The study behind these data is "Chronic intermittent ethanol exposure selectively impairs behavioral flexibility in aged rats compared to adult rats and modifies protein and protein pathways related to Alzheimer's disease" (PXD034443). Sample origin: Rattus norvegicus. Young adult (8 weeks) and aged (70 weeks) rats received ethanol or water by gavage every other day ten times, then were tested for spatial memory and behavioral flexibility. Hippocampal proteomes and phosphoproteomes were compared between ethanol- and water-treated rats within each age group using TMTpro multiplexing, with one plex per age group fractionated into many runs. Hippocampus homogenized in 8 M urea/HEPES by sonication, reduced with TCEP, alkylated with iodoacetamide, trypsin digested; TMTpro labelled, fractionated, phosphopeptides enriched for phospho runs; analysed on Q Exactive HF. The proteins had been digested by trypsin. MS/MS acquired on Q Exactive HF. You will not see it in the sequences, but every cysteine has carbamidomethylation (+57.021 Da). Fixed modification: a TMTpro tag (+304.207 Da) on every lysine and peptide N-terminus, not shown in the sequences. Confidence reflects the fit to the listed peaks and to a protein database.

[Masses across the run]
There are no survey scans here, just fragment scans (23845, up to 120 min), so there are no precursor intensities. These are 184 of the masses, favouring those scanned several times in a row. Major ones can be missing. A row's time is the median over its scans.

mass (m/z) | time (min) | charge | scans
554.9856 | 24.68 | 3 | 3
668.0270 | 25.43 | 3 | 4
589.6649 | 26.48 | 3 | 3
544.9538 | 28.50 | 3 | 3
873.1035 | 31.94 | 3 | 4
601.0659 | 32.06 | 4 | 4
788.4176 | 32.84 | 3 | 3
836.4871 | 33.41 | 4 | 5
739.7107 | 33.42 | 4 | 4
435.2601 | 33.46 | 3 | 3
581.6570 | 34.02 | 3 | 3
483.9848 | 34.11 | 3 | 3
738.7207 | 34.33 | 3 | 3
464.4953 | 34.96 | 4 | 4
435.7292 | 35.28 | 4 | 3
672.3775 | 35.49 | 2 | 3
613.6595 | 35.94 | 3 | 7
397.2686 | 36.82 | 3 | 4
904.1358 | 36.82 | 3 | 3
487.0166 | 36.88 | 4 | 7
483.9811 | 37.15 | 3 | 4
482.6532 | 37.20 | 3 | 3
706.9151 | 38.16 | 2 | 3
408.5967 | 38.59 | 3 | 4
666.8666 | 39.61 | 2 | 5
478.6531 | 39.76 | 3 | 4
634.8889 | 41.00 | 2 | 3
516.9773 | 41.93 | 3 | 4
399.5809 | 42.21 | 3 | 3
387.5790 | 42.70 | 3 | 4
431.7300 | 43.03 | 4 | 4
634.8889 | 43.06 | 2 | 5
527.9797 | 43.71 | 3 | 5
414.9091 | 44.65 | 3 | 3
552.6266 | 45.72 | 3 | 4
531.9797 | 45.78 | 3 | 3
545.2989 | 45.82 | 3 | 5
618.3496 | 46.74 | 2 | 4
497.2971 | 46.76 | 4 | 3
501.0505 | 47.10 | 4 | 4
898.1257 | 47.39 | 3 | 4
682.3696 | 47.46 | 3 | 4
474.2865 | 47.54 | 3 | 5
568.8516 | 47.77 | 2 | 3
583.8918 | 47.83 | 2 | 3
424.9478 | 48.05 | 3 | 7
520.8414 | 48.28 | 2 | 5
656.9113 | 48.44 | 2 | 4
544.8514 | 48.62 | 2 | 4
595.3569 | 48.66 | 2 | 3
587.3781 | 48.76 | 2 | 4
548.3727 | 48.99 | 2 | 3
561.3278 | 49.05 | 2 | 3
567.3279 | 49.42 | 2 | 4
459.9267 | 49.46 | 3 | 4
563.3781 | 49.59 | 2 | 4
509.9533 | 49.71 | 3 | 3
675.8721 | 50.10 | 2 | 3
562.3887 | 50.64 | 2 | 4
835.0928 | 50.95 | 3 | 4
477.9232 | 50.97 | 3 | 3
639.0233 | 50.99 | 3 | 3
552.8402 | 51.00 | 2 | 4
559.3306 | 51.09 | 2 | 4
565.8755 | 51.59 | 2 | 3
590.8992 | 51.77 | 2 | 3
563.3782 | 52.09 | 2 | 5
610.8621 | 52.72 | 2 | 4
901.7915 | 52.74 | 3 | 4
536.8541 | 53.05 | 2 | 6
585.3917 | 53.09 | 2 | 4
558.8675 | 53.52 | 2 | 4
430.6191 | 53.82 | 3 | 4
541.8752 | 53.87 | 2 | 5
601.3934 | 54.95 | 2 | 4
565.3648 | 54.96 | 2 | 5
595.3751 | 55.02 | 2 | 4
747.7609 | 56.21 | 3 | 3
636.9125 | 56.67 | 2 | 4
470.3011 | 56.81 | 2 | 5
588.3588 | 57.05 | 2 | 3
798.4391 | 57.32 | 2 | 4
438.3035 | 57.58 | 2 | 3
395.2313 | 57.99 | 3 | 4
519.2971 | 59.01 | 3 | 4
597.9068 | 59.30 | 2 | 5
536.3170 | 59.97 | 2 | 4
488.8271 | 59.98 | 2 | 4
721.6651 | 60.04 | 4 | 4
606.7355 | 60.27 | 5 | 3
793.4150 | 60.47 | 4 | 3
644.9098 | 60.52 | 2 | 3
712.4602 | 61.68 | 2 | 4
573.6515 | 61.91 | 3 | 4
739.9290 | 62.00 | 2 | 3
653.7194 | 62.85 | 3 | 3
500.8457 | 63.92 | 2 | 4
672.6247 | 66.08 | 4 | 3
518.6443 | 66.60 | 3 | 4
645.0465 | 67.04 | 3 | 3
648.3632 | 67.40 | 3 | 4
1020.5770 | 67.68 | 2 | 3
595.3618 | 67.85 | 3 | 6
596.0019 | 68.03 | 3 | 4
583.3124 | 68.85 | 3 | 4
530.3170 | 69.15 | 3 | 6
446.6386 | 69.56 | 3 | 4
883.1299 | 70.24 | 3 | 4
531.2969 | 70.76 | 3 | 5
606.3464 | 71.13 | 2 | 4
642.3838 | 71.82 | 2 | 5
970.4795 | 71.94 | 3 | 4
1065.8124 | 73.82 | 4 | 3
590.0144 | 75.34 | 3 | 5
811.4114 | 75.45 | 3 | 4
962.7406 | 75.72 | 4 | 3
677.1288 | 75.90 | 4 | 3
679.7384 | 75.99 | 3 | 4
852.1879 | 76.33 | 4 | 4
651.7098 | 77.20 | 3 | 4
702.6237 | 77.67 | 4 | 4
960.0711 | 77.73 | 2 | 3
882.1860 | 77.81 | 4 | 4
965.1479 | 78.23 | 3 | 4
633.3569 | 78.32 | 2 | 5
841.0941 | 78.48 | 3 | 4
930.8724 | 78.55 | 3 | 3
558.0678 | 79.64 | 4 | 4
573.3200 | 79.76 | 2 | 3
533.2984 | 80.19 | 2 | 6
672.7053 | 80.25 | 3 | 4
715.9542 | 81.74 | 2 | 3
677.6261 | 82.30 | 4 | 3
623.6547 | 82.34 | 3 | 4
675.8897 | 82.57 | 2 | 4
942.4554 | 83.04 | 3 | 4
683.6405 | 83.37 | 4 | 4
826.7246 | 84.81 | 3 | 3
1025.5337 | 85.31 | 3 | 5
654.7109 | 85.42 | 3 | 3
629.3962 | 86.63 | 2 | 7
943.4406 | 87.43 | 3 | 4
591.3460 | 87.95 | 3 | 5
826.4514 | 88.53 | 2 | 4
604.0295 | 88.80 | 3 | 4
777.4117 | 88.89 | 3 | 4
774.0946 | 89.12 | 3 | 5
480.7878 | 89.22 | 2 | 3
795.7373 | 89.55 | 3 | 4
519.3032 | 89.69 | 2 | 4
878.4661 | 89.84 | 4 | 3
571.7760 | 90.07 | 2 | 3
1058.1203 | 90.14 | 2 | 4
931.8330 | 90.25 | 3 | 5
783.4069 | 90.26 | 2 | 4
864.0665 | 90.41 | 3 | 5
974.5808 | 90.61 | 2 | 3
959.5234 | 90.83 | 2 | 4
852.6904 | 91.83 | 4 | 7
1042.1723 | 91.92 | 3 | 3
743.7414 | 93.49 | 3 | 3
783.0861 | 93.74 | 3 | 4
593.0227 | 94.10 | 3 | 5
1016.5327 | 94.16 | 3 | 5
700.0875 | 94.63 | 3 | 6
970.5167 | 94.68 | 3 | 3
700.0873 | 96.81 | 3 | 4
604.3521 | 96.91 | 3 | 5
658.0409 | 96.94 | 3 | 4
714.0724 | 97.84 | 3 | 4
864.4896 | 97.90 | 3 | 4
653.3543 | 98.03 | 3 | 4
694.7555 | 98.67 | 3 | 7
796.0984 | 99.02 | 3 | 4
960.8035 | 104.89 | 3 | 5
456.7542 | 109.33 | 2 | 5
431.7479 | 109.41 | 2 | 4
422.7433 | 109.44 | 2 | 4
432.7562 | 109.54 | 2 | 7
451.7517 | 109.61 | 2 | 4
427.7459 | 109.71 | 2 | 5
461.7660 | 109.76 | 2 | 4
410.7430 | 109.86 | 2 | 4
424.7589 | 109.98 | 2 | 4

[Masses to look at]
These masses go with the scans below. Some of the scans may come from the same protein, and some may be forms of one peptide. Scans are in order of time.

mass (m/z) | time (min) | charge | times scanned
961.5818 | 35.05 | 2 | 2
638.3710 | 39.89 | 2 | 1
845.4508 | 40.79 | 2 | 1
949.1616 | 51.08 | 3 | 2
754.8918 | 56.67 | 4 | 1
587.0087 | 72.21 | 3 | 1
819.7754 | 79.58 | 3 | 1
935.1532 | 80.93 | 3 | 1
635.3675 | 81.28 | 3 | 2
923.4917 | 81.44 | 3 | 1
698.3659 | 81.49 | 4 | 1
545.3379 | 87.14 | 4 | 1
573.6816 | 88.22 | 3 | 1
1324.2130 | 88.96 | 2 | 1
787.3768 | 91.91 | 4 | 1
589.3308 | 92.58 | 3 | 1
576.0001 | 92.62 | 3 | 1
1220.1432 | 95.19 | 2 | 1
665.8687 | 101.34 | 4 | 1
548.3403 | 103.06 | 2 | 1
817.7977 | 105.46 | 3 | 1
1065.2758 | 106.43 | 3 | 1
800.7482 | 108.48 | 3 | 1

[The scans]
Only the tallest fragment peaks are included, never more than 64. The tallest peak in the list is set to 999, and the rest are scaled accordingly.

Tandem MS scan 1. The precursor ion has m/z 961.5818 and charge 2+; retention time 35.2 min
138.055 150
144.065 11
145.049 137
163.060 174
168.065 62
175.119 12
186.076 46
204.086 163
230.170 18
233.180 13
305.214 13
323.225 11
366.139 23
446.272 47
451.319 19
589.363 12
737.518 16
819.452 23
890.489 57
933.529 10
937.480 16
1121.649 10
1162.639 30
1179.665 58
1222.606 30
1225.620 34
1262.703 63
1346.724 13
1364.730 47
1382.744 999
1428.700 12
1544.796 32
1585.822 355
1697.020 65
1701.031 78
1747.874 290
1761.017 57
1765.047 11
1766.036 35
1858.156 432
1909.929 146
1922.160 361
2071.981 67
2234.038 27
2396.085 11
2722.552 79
Explained peaks: precursor 1922.160 | y(1) 451.319 | b(1) 737.518 | intact tag 305.214 | y(9)-CH4SO 1121.649
Best match: KLSSAM(+15.99)SAAK
P(correct): 60%
Protein: Malate dehydrogenase, cytoplasmic (Mdh1, O88989), if the peptide is right

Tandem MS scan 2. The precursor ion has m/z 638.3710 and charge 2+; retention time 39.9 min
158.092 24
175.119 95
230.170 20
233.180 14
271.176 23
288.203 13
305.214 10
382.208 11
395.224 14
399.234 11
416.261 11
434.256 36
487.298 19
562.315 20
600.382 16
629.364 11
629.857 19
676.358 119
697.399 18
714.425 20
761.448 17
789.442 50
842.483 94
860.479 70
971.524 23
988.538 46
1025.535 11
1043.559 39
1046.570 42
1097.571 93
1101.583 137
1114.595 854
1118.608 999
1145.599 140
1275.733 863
Explained peaks: precursor 1275.733 | b(3) 676.358 | y(1) 175.119 | y(7) 842.483 | b(5) 860.479 | b(4) 789.442 | b(6) 988.538 | b(1) 434.256 | y(1)-NH3 158.092 | y(2)-NH3 271.176 | y(6) 714.425 | b(2) 562.315 | precursor-NH3++ 629.857 | y(4) 487.298 | y(6)-NH3 697.399 | a(4) 761.448 | y(5) 600.382 | y(2) 288.203 | y(3) 416.261 | precursor-H2O++ 629.364 | y(3)-NH3 399.234 | intact tag 305.214
Best match: EQNLAQLR
P(correct): 99%
Protein: Medium-chain acyl-CoA ligase ACSF2, mitochondrial (Acsf2, Q499N5)

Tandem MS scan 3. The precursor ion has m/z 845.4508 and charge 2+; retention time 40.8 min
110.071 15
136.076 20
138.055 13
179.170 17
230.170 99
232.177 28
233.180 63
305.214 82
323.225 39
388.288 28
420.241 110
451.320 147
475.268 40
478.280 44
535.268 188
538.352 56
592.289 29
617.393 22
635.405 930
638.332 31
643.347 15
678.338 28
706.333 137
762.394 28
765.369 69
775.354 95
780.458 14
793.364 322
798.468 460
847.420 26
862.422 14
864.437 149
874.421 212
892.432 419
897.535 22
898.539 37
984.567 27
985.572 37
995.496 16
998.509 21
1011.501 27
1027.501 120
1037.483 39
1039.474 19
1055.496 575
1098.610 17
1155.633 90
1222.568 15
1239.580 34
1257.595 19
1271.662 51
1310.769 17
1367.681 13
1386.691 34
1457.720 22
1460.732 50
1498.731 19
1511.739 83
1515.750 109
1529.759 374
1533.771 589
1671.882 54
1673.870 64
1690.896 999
Explained peaks: y(3) 635.405 | b(7) 1055.496 | y(4) 798.468 | b(6) 892.432 | b(5) 793.364 | b(6)-H2O 874.421 | b(2) 535.268 | a(6) 864.437 | y(1) 451.320 | b(4) 706.333 | a(7) 1027.501 | b(1) 420.241 | b(5)-H2O 775.354 | y(8) 1155.633 | intact tag 305.214 | a(5) 765.369 | y(2) 538.352 | b(7)-H2O 1037.483 | b(9) 1239.580 | b(3) 592.289 | a(4) 678.338 | y(6) 984.567 | y(5) 897.535 | y(3)-H2O 617.393 | Imm-Y 136.076 | y(7) 1098.610 | y(4)-H2O 780.458
Best match: DDGNSVYPSK
P(correct): 99%
Protein: Potassium/sodium hyperpolarization-activated cyclic nucleotide-gated channel 1 (Hcn1, Q9JKB0)

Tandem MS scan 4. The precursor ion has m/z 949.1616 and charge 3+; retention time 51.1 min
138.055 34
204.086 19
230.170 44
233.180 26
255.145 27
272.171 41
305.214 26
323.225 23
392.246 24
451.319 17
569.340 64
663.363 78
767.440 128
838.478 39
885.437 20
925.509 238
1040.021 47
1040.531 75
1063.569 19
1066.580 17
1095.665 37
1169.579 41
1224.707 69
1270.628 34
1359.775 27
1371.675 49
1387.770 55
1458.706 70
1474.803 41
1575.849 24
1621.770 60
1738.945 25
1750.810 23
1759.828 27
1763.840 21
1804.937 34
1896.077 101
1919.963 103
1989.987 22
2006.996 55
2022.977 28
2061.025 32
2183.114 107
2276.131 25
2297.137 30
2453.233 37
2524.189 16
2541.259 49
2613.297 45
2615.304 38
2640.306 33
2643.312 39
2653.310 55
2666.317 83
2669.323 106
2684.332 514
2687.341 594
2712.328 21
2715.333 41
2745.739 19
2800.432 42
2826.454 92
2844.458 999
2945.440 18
Explained peaks: y(9) 925.509 | y(7) 767.440 | y(17) 2183.114 | b(4) 663.363 | y(10) 1040.531 | y(14) 1458.706 | b(6) 1224.707 | y(5) 569.340 | y(15) 1621.770 | b(7) 1387.770 | y(13) 1371.675 | b(14)++ 1040.021 | y(11) 1169.579 | y(2) 272.171 | b(8) 1474.803 | y(8) 838.478 | b(5) 1095.665 | y(12) 1270.628 | b(14)-H2O 2061.025 | y(2)-NH3 255.145 | a(7) 1359.775 | intact tag 305.214 | b(9) 1575.849 | b(1) 392.246 | y(16) 1750.810 | b(13)-H2O 1989.987
Best match: SGVDKEYSTTEDSAPTPSLPR
P(correct): 99%
Protein: Microtubule-associated protein 9 (Map9, D3ZAG3)

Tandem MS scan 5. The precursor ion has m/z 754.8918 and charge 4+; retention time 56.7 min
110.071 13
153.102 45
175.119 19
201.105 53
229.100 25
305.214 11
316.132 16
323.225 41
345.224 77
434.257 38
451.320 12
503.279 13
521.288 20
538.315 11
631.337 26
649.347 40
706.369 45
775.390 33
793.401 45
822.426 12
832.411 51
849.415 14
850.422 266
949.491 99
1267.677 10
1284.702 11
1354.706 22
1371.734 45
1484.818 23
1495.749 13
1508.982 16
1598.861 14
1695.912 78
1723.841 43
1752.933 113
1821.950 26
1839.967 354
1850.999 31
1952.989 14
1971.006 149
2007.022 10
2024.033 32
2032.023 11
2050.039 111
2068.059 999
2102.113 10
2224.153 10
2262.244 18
Explained peaks: y(19) 2068.059 | y(17) 1839.967 | b(6) 850.422 | y(18) 1971.006 | y(16) 1752.933 | y(19)-H2O 2050.039 | b(7) 949.491 | y(15) 1695.912 | y(3) 345.224 | int(PM-CO) 201.105 | b(6)-H2O 832.411 | y(12) 1371.734 | b(4) 706.369 | b(5) 793.401 | b(3) 649.347 | b(1) 434.257 | b(5)-H2O 775.390 | y(17)-H2O 1821.950 | b(3)-H2O 631.337 | int(PM) 229.100 | y(13) 1484.818 | y(12)-NH3 1354.706 | b(2) 521.288 | y(1) 175.119 | int(PMS) 316.132 | y(14) 1598.861 | y(18)-H2O 1952.989 | b(2)-H2O 503.279 | a(6) 822.426 | intact tag 305.214 | y(11) 1284.702 | y(11)-NH3 1267.677 | y(21) 2224.153
Best match: ESQGSGVPMSGPNLSTTRPIQQDLGR
P(correct): 99%
Protein: Voltage-dependent P/Q-type calcium channel subunit alpha-1A (Cacna1a, P54282)

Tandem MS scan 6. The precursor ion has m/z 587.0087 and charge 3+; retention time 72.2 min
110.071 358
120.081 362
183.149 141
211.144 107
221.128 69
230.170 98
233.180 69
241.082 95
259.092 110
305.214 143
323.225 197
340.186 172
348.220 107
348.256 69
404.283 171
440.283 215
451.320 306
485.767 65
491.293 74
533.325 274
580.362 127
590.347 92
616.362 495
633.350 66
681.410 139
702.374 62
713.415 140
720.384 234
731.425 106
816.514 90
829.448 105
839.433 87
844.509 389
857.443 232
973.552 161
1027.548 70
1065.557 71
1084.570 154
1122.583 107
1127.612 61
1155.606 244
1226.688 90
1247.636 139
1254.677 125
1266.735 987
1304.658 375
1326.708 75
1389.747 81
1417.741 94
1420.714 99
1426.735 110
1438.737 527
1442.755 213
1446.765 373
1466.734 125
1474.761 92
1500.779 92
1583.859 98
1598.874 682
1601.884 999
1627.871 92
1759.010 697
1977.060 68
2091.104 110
Explained peaks: precursor 1759.010 | b(3)-H2O 616.362 | b(5) 844.509 | y(1) 451.320 | b(2) 533.325 | b(1) 404.283 | b(6) 973.552 | intact tag 305.214 | b(4)-H2O 713.415 | b(4) 731.425 | a(5) 816.514 | y(8) 1226.688
Best match: VETPLEEAIK + a sodium ion in place of a proton (+21.982 Da) (site open)
P(correct): 90%
Protein: N(alpha)-acetyltransferase 15, NatA auxiliary subunit (Naa15, D3ZD89)

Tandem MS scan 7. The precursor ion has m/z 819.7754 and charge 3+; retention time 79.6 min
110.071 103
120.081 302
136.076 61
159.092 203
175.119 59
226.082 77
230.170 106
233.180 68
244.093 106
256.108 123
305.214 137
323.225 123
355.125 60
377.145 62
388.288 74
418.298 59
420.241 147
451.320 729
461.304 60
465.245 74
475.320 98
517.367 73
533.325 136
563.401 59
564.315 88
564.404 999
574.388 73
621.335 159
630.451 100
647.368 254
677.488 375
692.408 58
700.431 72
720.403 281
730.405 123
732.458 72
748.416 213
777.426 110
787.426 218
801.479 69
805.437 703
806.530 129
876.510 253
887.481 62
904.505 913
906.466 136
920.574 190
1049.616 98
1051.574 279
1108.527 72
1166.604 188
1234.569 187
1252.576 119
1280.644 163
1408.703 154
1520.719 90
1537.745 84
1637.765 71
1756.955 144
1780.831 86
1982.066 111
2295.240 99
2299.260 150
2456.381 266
Explained peaks: y(2) 564.404 | b(6) 904.505 | y(1) 451.320 | b(5) 805.437 | y(3) 677.488 | Imm-F 120.081 | b(7) 1051.574 | b(3) 647.368 | a(6) 876.510 | b(5)-H2O 787.426 | b(4) 748.416 | y(5) 920.574 | b(8) 1166.604 | b(9) 1280.644 | b(10) 1408.703 | b(1) 420.241 | intact tag 305.214 | b(2) 533.325 | y(4) 806.530 | b(4)-H2O 730.405 | int(EN) 244.093 | y(6) 1049.616 | b(11)-NH3 1520.719 | b(13) 1780.831 | b(11) 1537.745 | int(EN-H2O) 226.082 | b(6)-NH3 887.481 | int(FN(+0.98)N) 377.145
Best match: DLNTGVFN(+0.98)NQENEILK
P(correct): 90%
Lower-ranked matches: DLNTGVFNN(+0.98)QENEILK (5%)
The doubt is over which residue is modified.
Protein: Potassium/sodium hyperpolarization-activated cyclic nucleotide-gated channel 1 (Hcn1, Q9JKB0)

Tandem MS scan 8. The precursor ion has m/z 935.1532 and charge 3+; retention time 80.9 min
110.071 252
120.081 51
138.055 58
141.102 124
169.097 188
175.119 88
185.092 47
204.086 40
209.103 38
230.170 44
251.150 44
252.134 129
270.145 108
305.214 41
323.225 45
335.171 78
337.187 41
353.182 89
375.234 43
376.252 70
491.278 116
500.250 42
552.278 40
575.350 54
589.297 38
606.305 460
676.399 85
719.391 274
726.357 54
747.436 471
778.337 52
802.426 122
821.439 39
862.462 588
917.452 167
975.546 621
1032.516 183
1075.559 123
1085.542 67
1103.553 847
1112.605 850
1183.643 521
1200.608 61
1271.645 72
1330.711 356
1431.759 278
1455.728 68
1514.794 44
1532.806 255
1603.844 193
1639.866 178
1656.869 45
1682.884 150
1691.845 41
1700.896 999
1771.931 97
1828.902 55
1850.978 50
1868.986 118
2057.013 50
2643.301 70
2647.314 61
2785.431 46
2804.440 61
Explained peaks: y(16) 1700.896 | y(10) 1112.605 | b(8) 1103.553 | y(9) 975.546 | y(8) 862.462 | y(11) 1183.643 | y(7) 747.436 | b(3) 606.305 | y(12) 1330.711 | y(13) 1431.759 | b(4) 719.391 | y(14) 1532.806 | Imm-H 110.071 | y(15) 1603.844 | int(PA) 169.097 | b(7) 1032.516 | b(6)-H2O 917.452 | y(16)-H2O 1682.884 | int(PAT-H2O) 252.134 | int(PA-CO) 141.102 | a(8) 1075.559 | y(15)++ 802.426 | y(18) 1868.986 | b(2) 491.278 | int(PAT) 270.145 | y(17) 1771.931 | y(1) 175.119 | y(6) 676.399 | b(10) 1271.645 | b(1) 376.252 | b(12)-H2O 1455.728 | b(8)-H2O 1085.542 | b(9) 1200.608 | b(15) 1828.902 | y(5) 575.350 | Imm-F 120.081 | y(18)-H2O 1850.978 | b(17) 2057.013 | int(HL) 251.150 | y(14)-H2O 1514.794 | y(3) 375.234 | b(14) 1691.845 | int(PAPA) 337.187 | intact tag 305.214 | int(PATTFA) 589.297 | int(AH) 209.103
Best match: ADDLTDPAPATTFAHLDATTVLSR
P(correct): 99%
Protein: ATP synthase F(1) complex catalytic subunit beta, mitochondrial (Atp5f1b, P10719)

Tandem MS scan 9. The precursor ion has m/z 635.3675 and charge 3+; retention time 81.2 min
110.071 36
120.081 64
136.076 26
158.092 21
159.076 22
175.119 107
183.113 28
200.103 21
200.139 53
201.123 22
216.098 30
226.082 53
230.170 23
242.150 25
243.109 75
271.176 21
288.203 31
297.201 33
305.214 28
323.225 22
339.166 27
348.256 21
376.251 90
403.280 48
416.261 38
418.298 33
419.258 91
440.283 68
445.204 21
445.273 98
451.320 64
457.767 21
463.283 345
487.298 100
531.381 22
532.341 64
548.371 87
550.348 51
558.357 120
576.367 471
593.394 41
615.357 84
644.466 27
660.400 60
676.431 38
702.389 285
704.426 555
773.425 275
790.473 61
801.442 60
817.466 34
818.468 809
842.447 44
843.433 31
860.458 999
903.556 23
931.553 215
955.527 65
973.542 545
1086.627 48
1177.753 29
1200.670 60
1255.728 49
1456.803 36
Explained peaks: y(8) 860.458 | b(5) 818.468 | b(4) 704.426 | y(9) 973.542 | b(3) 576.367 | b(2) 463.283 | y(6) 702.389 | y(7) 773.425 | b(6) 931.553 | b(3)-H2O 558.357 | y(1) 175.119 | y(4) 487.298 | b(2)-H2O 445.273 | b(1) 376.251 | a(3) 548.371 | y(5) 615.357 | int(QN) 243.109 | y(9)-H2O 955.527 | a(5) 790.473 | b(5)-NH3 801.442 | y(11) 1200.670 | y(10) 1086.627 | y(8)-H2O 842.447 | y(3) 416.261 | a(4) 676.431 | y(8)-NH3 843.433 | y(2) 288.203 | int(SQ) 216.098 | int(SL-H2O) 183.113 | intact tag 305.214 | int(LQ) 242.150 | a(6) 903.556 | int(SL) 201.123 | int(SA) 159.076 | a(1) 348.256 | y(2)-NH3 271.176 | int(QA) 200.103 | y(1)-NH3 158.092
Best match: ASLQNLLSASQAQLR
P(correct): 99%
Protein: Fumarylacetoacetase (Fah, P25093)

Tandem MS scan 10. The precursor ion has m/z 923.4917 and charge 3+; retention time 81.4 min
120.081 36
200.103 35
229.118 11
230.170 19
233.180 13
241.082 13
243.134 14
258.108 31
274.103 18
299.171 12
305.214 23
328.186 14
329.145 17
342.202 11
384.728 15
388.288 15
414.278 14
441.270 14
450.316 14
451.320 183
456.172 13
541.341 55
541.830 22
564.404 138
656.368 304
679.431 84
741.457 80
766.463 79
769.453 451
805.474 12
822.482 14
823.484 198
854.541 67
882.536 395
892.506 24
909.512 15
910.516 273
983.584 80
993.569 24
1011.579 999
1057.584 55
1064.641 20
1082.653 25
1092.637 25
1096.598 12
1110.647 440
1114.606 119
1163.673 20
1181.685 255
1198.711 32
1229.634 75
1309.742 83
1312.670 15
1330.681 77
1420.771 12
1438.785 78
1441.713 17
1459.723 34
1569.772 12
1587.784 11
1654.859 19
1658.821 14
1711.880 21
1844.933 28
Explained peaks: b(6) 1011.579 | b(4) 769.453 | b(7) 1110.647 | b(5) 882.536 | b(3) 656.368 | y(6) 910.516 | b(8) 1181.685 | y(5) 823.484 | y(1) 451.320 | y(2) 564.404 | y(8) 1114.606 | y(3) 679.431 | b(9) 1309.742 | a(6) 983.584 | a(4) 741.457 | y(4) 766.463 | b(10) 1438.785 | y(10) 1330.681 | y(9) 1229.634 | a(5) 854.541 | b(2) 541.341 | y(7) 1057.584 | Imm-F 120.081 | int(AQ) 200.103 | y(11) 1459.723 | int(QE) 258.108 | b(7)-H2O 1092.637 | a(7) 1082.653 | b(6)-H2O 993.569 | y(6)-H2O 892.506 | intact tag 305.214 | b(13) 1711.880 | b(8)-H2O 1163.673 | b(12) 1654.859 | int(TDG) 274.103 | int(AQE) 329.145 | y(11)-H2O 1441.713 | y(10)-H2O 1312.670 | int(VDLL) 441.270 | y(13) 1658.821 | int(LE) 243.134 | a(1) 414.278 | int(VDL) 328.186 | int(VAQ) 299.171 | y(5)-H2O 805.474 | y(12)-H2O 1569.772 | b(10)-H2O 1420.771 | y(8)-H2O 1096.598 | y(12) 1587.784 | int(DLL) 342.202 | int(DL) 229.118
Best match: HVDLLEVAQETDGFSGSDLK
P(correct): 99%
Protein: Outer mitochondrial transmembrane helix translocase (Atad1, Q505J9)

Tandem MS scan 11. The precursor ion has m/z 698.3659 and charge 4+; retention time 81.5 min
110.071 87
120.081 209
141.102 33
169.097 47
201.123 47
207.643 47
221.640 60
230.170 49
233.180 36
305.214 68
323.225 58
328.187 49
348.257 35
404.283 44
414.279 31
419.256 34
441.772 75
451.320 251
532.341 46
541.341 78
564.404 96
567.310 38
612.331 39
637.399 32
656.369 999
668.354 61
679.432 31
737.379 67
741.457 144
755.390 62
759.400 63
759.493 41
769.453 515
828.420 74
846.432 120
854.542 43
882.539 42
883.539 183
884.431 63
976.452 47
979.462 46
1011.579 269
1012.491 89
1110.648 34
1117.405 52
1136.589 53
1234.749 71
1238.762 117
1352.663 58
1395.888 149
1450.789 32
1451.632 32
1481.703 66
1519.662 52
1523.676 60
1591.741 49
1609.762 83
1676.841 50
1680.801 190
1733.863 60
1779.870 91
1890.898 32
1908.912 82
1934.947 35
Compared with scan 10, this peptide measures about 21.98 Da heavier. The peaks in common include that scan's b(3), b(4), b(5), b(6), b(7), y(1), y(2) and y(3). Shifted by that mass: scan 10's b(12) to 1676.841, b(13) to 1733.863, y(10) to 1352.663, y(11) to 1481.703, y(12) to 1609.762.
Explained peaks: b(3) 656.369 | b(4) 769.453 | b(6) 1011.579 | y(1) 451.320 | Imm-F 120.081 | y(13) 1680.801 | a(4) 741.457 | y(2) 564.404 | y(14) 1779.870 | Imm-H 110.071 | y(12) 1609.762 | y(15) 1908.912 | b(2) 541.341 | b(5)++ 441.772 | intact tag 305.214 | y(11) 1481.703 | b(13) 1733.863 | b(1)++ 221.640 | y(10) 1352.663 | b(12) 1676.841 | int(VDL) 328.187 | y(12)-H2O 1591.741 | a(5) 854.542 | b(5) 882.539 | b(7) 1110.648 | y(15)-H2O 1890.898 | a(1) 414.279 | y(3) 679.432
Best match: HVDLLEVAQETDGFSGSDLK with a sodium ion in place of a proton (+21.982 Da) (unlocalised)
P(correct): 90%
Protein: Outer mitochondrial transmembrane helix translocase (Atad1, Q505J9)

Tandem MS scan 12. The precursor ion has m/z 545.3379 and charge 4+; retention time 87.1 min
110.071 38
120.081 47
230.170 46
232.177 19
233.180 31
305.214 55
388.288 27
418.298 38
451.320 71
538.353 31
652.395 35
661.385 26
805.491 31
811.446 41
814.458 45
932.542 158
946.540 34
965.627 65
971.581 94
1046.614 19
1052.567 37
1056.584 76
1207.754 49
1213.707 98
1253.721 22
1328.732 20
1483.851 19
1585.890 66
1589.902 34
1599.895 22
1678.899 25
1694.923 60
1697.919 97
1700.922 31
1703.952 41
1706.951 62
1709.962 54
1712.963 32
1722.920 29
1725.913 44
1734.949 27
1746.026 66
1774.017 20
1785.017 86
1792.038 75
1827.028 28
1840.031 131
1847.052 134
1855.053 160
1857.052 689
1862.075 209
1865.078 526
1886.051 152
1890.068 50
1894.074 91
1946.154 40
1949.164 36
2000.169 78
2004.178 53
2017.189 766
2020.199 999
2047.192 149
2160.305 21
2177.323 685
Explained peaks: none made
Best match: none found

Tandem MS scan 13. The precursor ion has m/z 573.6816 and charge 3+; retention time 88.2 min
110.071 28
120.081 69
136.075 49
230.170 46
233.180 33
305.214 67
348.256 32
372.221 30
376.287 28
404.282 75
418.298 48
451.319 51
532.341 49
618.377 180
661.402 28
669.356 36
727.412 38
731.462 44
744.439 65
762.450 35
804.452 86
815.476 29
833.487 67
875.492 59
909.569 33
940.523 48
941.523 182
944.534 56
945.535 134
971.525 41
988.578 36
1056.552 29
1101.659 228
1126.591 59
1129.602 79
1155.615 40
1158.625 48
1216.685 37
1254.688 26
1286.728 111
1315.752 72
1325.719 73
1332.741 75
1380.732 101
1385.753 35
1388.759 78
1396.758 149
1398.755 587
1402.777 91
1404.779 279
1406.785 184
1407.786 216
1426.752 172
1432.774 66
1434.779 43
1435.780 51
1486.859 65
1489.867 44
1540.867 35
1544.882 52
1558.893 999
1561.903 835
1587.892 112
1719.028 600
Explained peaks: none made
Best match: unidentified

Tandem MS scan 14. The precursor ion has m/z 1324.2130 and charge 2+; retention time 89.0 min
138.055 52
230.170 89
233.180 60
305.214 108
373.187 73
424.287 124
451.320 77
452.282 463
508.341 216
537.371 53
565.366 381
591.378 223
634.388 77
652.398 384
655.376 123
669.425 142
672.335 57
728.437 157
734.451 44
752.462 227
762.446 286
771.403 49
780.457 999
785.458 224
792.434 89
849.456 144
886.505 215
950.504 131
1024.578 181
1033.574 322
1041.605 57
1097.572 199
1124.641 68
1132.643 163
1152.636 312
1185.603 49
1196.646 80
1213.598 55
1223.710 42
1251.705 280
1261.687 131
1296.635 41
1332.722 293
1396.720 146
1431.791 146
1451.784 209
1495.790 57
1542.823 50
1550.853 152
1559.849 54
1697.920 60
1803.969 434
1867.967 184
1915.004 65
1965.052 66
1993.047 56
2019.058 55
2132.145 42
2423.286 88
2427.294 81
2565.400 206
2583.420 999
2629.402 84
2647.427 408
Explained peaks: b(4) 780.457 | b(1) 452.282 | y(14)-CH4SO 1803.969 | precursor 2647.427 | b(3) 652.398 | b(2) 565.366 | y(7)-CH4SO 1033.574 | b(7) 1152.636 | y(10)-CH4SO 1332.722 | b(4)-H2O 762.446 | b(8) 1251.705 | a(4) 752.462 | y(5)-CH4SO 785.458 | y(3)-CH4SO 591.378 | y(2) 508.341 | y(6)-CH4SO 886.505 | b(10) 1451.784 | y(7) 1097.572 | y(14) 1867.967 | b(6) 1024.578 | y(8)-CH4SO 1132.643 | y(4)-CH4SO 728.437 | b(11) 1550.853 | y(10) 1396.720 | y(11)-CH4SO 1431.791 | y(5) 849.456 | y(6) 950.504 | y(9)-CH4SO 1261.687 | a(1) 424.287 | y(3) 655.376 | intact tag 305.214 | y(4) 792.434 | y(8) 1196.646 | y(1) 451.320 | b(3)-H2O 634.388 | int(QPF) 373.187 | a(7) 1124.641 | a(15) 1965.052 | b(12) 1697.920 | y(11) 1495.790 | int(PFQVAE) 672.335 | b(15) 1993.047 | y(16)-CH4SO 2019.058 | y(12)-CH4SO 1559.849 | a(2) 537.371 | y(17)-CH4SO 2132.145 | a(8) 1223.710
Best match: FLSQPFQVAEVFTGHM(+15.99)GK
P(correct): 99%
Protein: ATP synthase F(1) complex catalytic subunit beta, mitochondrial (Atp5f1b, P10719)

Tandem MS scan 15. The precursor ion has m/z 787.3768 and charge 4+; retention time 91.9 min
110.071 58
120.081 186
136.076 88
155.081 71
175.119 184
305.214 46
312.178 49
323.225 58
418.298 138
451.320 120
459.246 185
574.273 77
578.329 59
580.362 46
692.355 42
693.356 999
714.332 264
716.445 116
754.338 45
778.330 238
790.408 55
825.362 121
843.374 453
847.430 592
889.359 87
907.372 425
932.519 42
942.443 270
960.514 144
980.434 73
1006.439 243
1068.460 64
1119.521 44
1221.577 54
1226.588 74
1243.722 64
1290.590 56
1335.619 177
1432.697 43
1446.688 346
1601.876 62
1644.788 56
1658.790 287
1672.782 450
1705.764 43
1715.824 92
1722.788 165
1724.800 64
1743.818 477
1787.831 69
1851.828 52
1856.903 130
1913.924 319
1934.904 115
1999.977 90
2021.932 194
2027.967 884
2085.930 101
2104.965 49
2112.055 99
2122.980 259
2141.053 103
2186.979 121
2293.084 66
Explained peaks: b(3) 693.356 | b(16) 2027.967 | b(5) 847.430 | b(13) 1743.818 | y(7)-CH4SO 843.374 | b(12) 1672.782 | y(7) 907.372 | b(15) 1913.924 | y(15)-CH4SO 1658.790 | y(8)-CH4SO 942.443 | y(6)-CH4SO 714.332 | y(19)-CH4SO 2122.980 | y(8) 1006.439 | y(6) 778.330 | y(18)-CH4SO 2021.932 | Imm-F 120.081 | y(3) 459.246 | y(1) 175.119 | y(15) 1722.788 | b(6) 960.514 | b(1) 418.298 | b(14) 1856.903 | y(19) 2186.979 | y(17)-CH4SO 1934.904 | b(17) 2141.053 | y(18) 2085.930 | a(13) 1715.824 | a(16) 1999.977 | y(7)-H2O 889.359 | y(4) 574.273 | y(11)-CH4SO 1226.588 | int(PG) 155.081 | y(16)-CH4SO 1787.831 | y(21)-CH4SO 2293.084 | b(2) 578.329 | Imm-H 110.071 | y(11) 1290.590 | a(12) 1644.788 | b(4) 790.408 | y(16) 1851.828 | y(2) 312.178 | intact tag 305.214 | y(9) 1119.521 | y(15)-NH3 1705.764 | a(6) 932.519
Best match: ICDPGLTSFEPEALGNLVEGM(+15.99)DFHR and a sodium ion in place of a proton (+21.982 Da), position not fixed by the fragments
P(correct): 90%
Protein: Calcium/calmodulin-dependent protein kinase type II subunit beta (Camk2b, P08413)

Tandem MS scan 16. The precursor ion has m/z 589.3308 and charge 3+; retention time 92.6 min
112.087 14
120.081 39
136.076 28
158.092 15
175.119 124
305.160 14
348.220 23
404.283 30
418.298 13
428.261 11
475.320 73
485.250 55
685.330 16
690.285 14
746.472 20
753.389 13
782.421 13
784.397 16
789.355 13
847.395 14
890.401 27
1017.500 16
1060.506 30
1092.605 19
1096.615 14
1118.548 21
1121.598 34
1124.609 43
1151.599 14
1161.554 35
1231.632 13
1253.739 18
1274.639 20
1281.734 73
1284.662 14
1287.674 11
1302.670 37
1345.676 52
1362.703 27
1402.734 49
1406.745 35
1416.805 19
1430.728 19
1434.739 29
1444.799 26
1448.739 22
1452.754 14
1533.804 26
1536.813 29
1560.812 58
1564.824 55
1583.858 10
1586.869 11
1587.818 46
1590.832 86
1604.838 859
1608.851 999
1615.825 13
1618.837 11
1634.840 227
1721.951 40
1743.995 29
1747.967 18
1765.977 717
Explained peaks: none made
Best match: none found

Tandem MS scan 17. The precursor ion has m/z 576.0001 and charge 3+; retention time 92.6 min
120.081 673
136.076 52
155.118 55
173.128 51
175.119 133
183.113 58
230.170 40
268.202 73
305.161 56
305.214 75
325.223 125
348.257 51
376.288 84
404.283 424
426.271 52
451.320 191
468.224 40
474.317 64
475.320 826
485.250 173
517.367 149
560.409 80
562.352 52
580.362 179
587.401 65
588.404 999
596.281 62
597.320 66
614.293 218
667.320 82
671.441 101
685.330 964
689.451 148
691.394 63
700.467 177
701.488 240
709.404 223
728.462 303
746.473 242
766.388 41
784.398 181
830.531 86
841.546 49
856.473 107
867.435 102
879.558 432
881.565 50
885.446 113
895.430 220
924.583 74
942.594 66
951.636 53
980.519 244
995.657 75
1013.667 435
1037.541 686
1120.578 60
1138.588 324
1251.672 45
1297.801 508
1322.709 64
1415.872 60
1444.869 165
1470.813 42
Explained peaks: b(3) 588.404 | y(5) 685.330 | b(2) 475.320 | y(9) 1037.541 | Imm-F 120.081 | b(1) 404.283 | y(10) 1138.588 | b(5)-H2O 728.462 | y(8) 980.519 | b(5) 746.473 | y(4) 614.293 | y(6) 784.398 | y(3) 485.250 | b(4) 689.451 | y(1) 175.119 | y(7) 867.435 | b(4)-H2O 671.441 | a(1) 376.288 | y(5)-H2O 667.320 | a(3) 560.409 | intact tag 305.214 | b(7)-H2O 924.583 | b(7) 942.594 | y(12) 1322.709 | y(4)-H2O 596.281 | y(10)-H2O 1120.578 | int(T(-18.01)V) 183.113 | y(2)-NH3 305.161 | int(T(-18.01)V-CO) 155.118 | Imm-Y 136.076 | b(6)-H2O 841.546 | y(11) 1251.672 | y(6)-H2O 766.388 | y(3)-NH3 468.224
Best match: VALTGLT(-18.01)VAEYFR
P(correct): 35%
Protein: ATP synthase F(1) complex catalytic subunit beta, mitochondrial (Atp5f1b, P10719), if the peptide is right

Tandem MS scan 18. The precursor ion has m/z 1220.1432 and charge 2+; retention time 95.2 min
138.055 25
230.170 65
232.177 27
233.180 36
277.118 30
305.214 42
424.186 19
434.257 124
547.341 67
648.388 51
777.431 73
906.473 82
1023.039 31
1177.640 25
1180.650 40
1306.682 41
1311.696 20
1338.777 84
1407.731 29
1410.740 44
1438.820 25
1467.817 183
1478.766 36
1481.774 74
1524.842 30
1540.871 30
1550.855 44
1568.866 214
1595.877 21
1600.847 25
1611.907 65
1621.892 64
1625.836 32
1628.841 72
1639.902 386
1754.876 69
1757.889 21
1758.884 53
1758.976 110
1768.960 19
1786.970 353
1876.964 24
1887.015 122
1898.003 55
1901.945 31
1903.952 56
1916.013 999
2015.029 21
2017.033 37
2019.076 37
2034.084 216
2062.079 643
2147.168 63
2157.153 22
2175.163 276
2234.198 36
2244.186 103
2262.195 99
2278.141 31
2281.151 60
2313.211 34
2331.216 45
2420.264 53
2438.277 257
Explained peaks: b(11) 1916.013 | b(9) 1639.902 | b(10) 1786.970 | b(8) 1568.866 | b(7) 1467.817 | b(1) 434.257 | a(10) 1758.976 | b(6) 1338.777 | b(5) 906.473 | b(4) 777.431 | b(2) 547.341 | a(9) 1611.907 | b(9)-H2O 1621.892 | b(11)-H2O 1898.003 | b(3) 648.388 | b(8)-H2O 1550.855 | intact tag 305.214 | b(12)-H2O++ 1023.039 | int(FE) 277.118 | a(8) 1540.871 | int(FEF) 424.186 | b(10)-H2O 1768.960
Best match: ELTEEKETAFEFLSSA
P(correct): 99%
Protein: Malate dehydrogenase, cytoplasmic (Mdh1, O88989)

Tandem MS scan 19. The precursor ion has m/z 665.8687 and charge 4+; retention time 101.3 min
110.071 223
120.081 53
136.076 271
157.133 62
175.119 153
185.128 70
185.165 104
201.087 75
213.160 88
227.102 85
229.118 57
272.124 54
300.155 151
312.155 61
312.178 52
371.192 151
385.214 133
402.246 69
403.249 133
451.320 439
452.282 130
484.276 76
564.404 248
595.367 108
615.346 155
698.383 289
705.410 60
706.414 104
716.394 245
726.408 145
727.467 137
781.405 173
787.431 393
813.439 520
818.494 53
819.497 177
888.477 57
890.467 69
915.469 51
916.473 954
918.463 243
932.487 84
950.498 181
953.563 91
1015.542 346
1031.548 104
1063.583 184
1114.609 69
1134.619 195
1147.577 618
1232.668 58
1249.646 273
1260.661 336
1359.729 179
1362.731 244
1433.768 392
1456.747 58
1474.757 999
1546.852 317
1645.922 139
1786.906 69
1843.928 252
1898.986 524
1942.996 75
Explained peaks: b(5) 916.473 | y(7) 813.439 | b(4) 787.431 | y(13) 1433.768 | b(6) 1015.542 | y(14) 1546.852 | b(3)-H2O 698.383 | y(11) 1249.646 | Imm-Y 136.076 | b(3) 716.394 | y(12) 1362.731 | Imm-H 110.071 | y(10) 1134.619 | y(9) 1063.583 | y(8) 950.498 | b(2) 615.346 | y(1) 175.119 | int(AEV) 300.155 | int(ALDA) 371.192 | y(6) 726.408 | y(15) 1645.922 | b(1) 452.282 | y(5) 595.367 | int(VL-CO) 185.165 | int(VL) 213.160 | y(8)-H2O 932.487 | int(AE) 201.087 | int(LA) 185.128 | b(7) 1114.609 | int(LA-CO) 157.133 | a(5) 888.477 | int(EV) 229.118 | Imm-F 120.081 | y(2) 312.178
Best match: FYTAEVVLALDAIHSMGLIHR
P(correct): 99%
Protein: Rho-associated protein kinase 2 (Rock2, Q62868)

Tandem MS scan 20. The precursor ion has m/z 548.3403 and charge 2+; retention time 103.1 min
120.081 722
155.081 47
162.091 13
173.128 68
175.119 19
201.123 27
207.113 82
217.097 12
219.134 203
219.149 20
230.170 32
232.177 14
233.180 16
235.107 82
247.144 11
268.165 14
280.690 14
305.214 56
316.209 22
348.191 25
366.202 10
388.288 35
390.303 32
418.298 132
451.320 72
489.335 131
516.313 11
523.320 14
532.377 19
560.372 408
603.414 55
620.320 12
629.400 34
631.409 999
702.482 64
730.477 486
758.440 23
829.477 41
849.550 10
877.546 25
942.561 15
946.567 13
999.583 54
Explained peaks: b(4) 631.409 | Imm-F 120.081 | b(5) 730.477 | b(3) 560.372 | y(2) 219.134 | b(1) 418.298 | b(2) 489.335 | int(FS-CO) 207.113 | int(FS) 235.107 | a(5) 702.482 | intact tag 305.214 | a(4) 603.414 | a(1) 390.303 | y(2)-H2O 201.123 | y(3)-H2O 348.191 | b(6) 877.546 | int(VF-CO) 219.149 | a(3) 532.377 | b(7)-H2O 946.567 | int(FS-H2O) 217.097 | int(VF) 247.144 | a(6) 849.550 | y(3) 366.202
Best match: LAAAVFSL
P(correct): 99%
Protein: Outer mitochondrial transmembrane helix translocase (Atad1, Q505J9)

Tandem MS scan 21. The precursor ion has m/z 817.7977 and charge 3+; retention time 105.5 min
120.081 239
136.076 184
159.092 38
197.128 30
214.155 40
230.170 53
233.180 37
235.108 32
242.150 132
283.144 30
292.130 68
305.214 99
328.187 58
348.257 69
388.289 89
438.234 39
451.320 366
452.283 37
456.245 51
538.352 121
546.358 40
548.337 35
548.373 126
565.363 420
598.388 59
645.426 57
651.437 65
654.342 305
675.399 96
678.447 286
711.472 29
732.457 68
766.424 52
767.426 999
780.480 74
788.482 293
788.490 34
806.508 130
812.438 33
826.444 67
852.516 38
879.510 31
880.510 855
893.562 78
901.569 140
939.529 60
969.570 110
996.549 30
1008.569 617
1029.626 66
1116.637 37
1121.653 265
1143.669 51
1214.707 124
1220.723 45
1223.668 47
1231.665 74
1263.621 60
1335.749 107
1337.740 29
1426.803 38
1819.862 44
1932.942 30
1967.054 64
Explained peaks: b(4) 767.426 | b(5) 880.510 | b(6) 1008.569 | y(2) 565.363 | y(1) 451.320 | b(3) 654.342 | y(3) 678.447 | b(7) 1121.653 | Imm-F 120.081 | Imm-Y 136.076 | int(IQ) 242.150 | y(4) 806.508 | y(5) 969.570 | b(9) 1335.749 | intact tag 305.214 | y(7) 1231.665 | int(YQ) 292.130 | int(LVD) 328.187 | int(QLVD) 456.245 | b(8) 1220.723 | int(IQ-CO) 214.155 | y(9)-NH3 1426.803 | a(5) 852.516 | b(1) 452.283 | y(6) 1116.637 | y(2)-NH3 548.337 | y(4)-H2O 788.490
Best match: FSDLIQLVDFYQLNK
P(correct): 99%
Protein: Growth factor receptor-bound protein 10 (Grb10, P0CE43)

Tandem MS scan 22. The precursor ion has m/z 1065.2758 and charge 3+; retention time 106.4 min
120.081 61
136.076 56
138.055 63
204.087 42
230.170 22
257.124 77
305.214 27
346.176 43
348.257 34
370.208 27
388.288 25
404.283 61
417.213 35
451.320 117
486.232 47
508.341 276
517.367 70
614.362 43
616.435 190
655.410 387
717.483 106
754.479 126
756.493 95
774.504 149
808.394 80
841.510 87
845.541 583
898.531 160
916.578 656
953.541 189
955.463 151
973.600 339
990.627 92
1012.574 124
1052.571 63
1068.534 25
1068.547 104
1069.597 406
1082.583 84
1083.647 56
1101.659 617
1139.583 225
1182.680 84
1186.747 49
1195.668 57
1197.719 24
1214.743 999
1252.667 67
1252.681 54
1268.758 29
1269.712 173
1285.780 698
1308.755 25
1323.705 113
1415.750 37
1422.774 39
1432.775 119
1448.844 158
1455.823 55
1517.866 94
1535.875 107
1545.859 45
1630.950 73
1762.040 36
Explained peaks: b(10) 1214.743 | b(11) 1285.780 | b(7) 916.578 | b(9) 1101.659 | b(6) 845.541 | y(8) 1069.597 | y(3) 655.410 | b(8) 973.600 | y(2) 508.341 | b(3) 616.435 | y(10) 1269.712 | y(6) 898.531 | b(12) 1448.844 | b(5) 774.504 | y(4) 754.479 | y(7) 1012.574 | y(11) 1432.775 | y(1) 451.320 | b(13) 1535.875 | b(4) 717.483 | b(5)-H2O 756.493 | b(13)-H2O 1517.866 | y(5) 841.510 | y(9) 1182.680 | int(AGQ) 257.124 | b(14)-H2O 1630.950 | b(2) 517.367 | y(8)-NH3 1052.571 | b(1) 404.283 | Imm-F 120.081 | Imm-Y 136.076 | b(9)-H2O 1083.647 | y(10)-NH3 1252.681 | a(10) 1186.747 | y(12) 1545.859 | y(11)-NH3 1415.750 | b(15) 1762.040 | b(11)-NH3 1268.758 | intact tag 305.214 | int(AGQI) 370.208 | b(10)-NH3 1197.719
Best match: VLVTGAAGQIAYSLLYSIGNGSVFGK
P(correct): 99%
Protein: Malate dehydrogenase, cytoplasmic (Mdh1, O88989)

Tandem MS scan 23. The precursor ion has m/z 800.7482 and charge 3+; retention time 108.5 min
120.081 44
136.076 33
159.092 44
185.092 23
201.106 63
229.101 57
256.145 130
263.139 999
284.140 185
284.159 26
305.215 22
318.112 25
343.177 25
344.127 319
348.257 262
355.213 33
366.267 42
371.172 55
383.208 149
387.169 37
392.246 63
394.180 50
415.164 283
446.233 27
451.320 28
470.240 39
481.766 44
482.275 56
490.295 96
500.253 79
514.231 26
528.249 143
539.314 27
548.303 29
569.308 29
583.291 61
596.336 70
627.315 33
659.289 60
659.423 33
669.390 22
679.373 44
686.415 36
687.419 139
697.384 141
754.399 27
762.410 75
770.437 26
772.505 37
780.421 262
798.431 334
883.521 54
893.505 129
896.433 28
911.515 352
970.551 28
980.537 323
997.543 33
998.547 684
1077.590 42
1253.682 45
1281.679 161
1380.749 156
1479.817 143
Explained peaks: y(2) 263.139 | b(7) 998.547 | b(6) 911.515 | b(5) 798.431 | b(7)-H2O 980.537 | int(PMD) 344.127 | int(PMDA) 415.164 | b(5)-H2O 780.421 | int(PW) 284.140 | b(9) 1281.679 | b(10) 1380.749 | int(PWV) 383.208 | int(PMDAL) 528.249 | b(11) 1479.817 | b(4) 697.384 | int(PW-CO) 256.145 | b(6)-H2O 893.505 | b(3) 596.336 | b(1) 392.246 | int(PM-CO) 201.106 | int(PMDALM) 659.289 | int(PM) 229.101 | int(PWVV) 482.275 | int(SPW) 371.172 | a(6) 883.521 | y(3) 394.180 | a(9) 1253.682 | Imm-W 159.092 | b(4)-H2O 679.373 | Imm-F 120.081 | b(8)-H2O 1077.590 | int(SPWV) 470.240 | a(7) 970.551 | b(2) 539.314 | a(5) 770.437 | int(MDA) 318.112 | int(SP) 185.092 | intact tag 305.215 | a(4) 669.390
Best match: SFGTTISPWVVPMDALMPF
P(correct): 99%
Protein: Fumarylacetoacetase (Fah, P25093)

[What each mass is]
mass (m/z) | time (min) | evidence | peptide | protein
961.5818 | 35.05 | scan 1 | KLSSAM(+15.99)SAAK (uncertain) | Mdh1, if the peptide is right
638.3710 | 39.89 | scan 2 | EQNLAQLR | Acsf2
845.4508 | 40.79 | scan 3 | DDGNSVYPSK | Hcn1
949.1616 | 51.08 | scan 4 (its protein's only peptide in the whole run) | SGVDKEYSTTEDSAPTPSLPR | Map9 (rests on one peptide)
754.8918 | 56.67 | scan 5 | ESQGSGVPMSGPNLSTTRPIQQDLGR | Cacna1a
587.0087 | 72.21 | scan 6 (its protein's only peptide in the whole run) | VETPLEEAIK, carrying a sodium ion in place of a proton (+21.982 Da) at an undetermined site | Naa15 (rests on one peptide)
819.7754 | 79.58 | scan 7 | DLNTGVFN(+0.98)NQENEILK (site uncertain) | Hcn1
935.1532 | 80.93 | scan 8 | ADDLTDPAPATTFAHLDATTVLSR | Atp5f1b
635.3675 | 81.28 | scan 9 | ASLQNLLSASQAQLR | Fah
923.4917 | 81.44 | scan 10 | HVDLLEVAQETDGFSGSDLK | Atad1
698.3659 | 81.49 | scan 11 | HVDLLEVAQETDGFSGSDLK and a sodium ion in place of a proton (+21.982 Da), position not fixed by the fragments | Atad1
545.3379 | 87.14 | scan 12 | no label | -
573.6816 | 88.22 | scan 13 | no label | -
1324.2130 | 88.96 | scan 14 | FLSQPFQVAEVFTGHM(+15.99)GK | Atp5f1b
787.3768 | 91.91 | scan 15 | ICDPGLTSFEPEALGNLVEGM(+15.99)DFHR, carrying a sodium ion in place of a proton (+21.982 Da) at an undetermined site | Camk2b
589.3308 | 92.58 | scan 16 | no label | -
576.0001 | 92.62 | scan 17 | VALTGLT(-18.01)VAEYFR (only a guess) | Atp5f1b, if the peptide is right
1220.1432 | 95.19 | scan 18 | ELTEEKETAFEFLSSA | Mdh1
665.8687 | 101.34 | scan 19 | FYTAEVVLALDAIHSMGLIHR | Rock2
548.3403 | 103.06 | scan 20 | LAAAVFSL | Atad1
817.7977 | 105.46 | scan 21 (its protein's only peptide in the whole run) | FSDLIQLVDFYQLNK | Grb10 (rests on one peptide)
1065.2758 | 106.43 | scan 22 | VLVTGAAGQIAYSLLYSIGNGSVFGK | Mdh1
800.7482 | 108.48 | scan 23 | SFGTTISPWVVPMDALMPF | Fah

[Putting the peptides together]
- Scans 3 and 7: 2 peptides of Potassium/sodium hyperpolarization-activated cyclic nucleotide-gated channel 1 (Hcn1, Q9JKB0). These scans cover residues 15-24 and 597-612 of its 902 residues.
- Scans 8 and 14: 2 peptides of ATP synthase F(1) complex catalytic subunit beta, mitochondrial (Atp5f1b, P10719). These scans cover residues 364-387 and 463-480 of its 529 residues. Scan 17 may belong here too.
- Scans 9 and 23: 2 peptides of Fumarylacetoacetase (Fah, P25093). These scans cover residues 83-97 and 254-272 of its 419 residues.
- Scans 10, 11 and 20: 2 peptides of Outer mitochondrial transmembrane helix translocase (Atad1, Q505J9). These scans cover residues 173-180 and 281-300 of its 361 residues.
- Scans 18 and 22: 2 peptides of Malate dehydrogenase, cytoplasmic (Mdh1, O88989). These scans cover residues 7-32 and 319-334 of its 334 residues. Scan 1 may belong here too.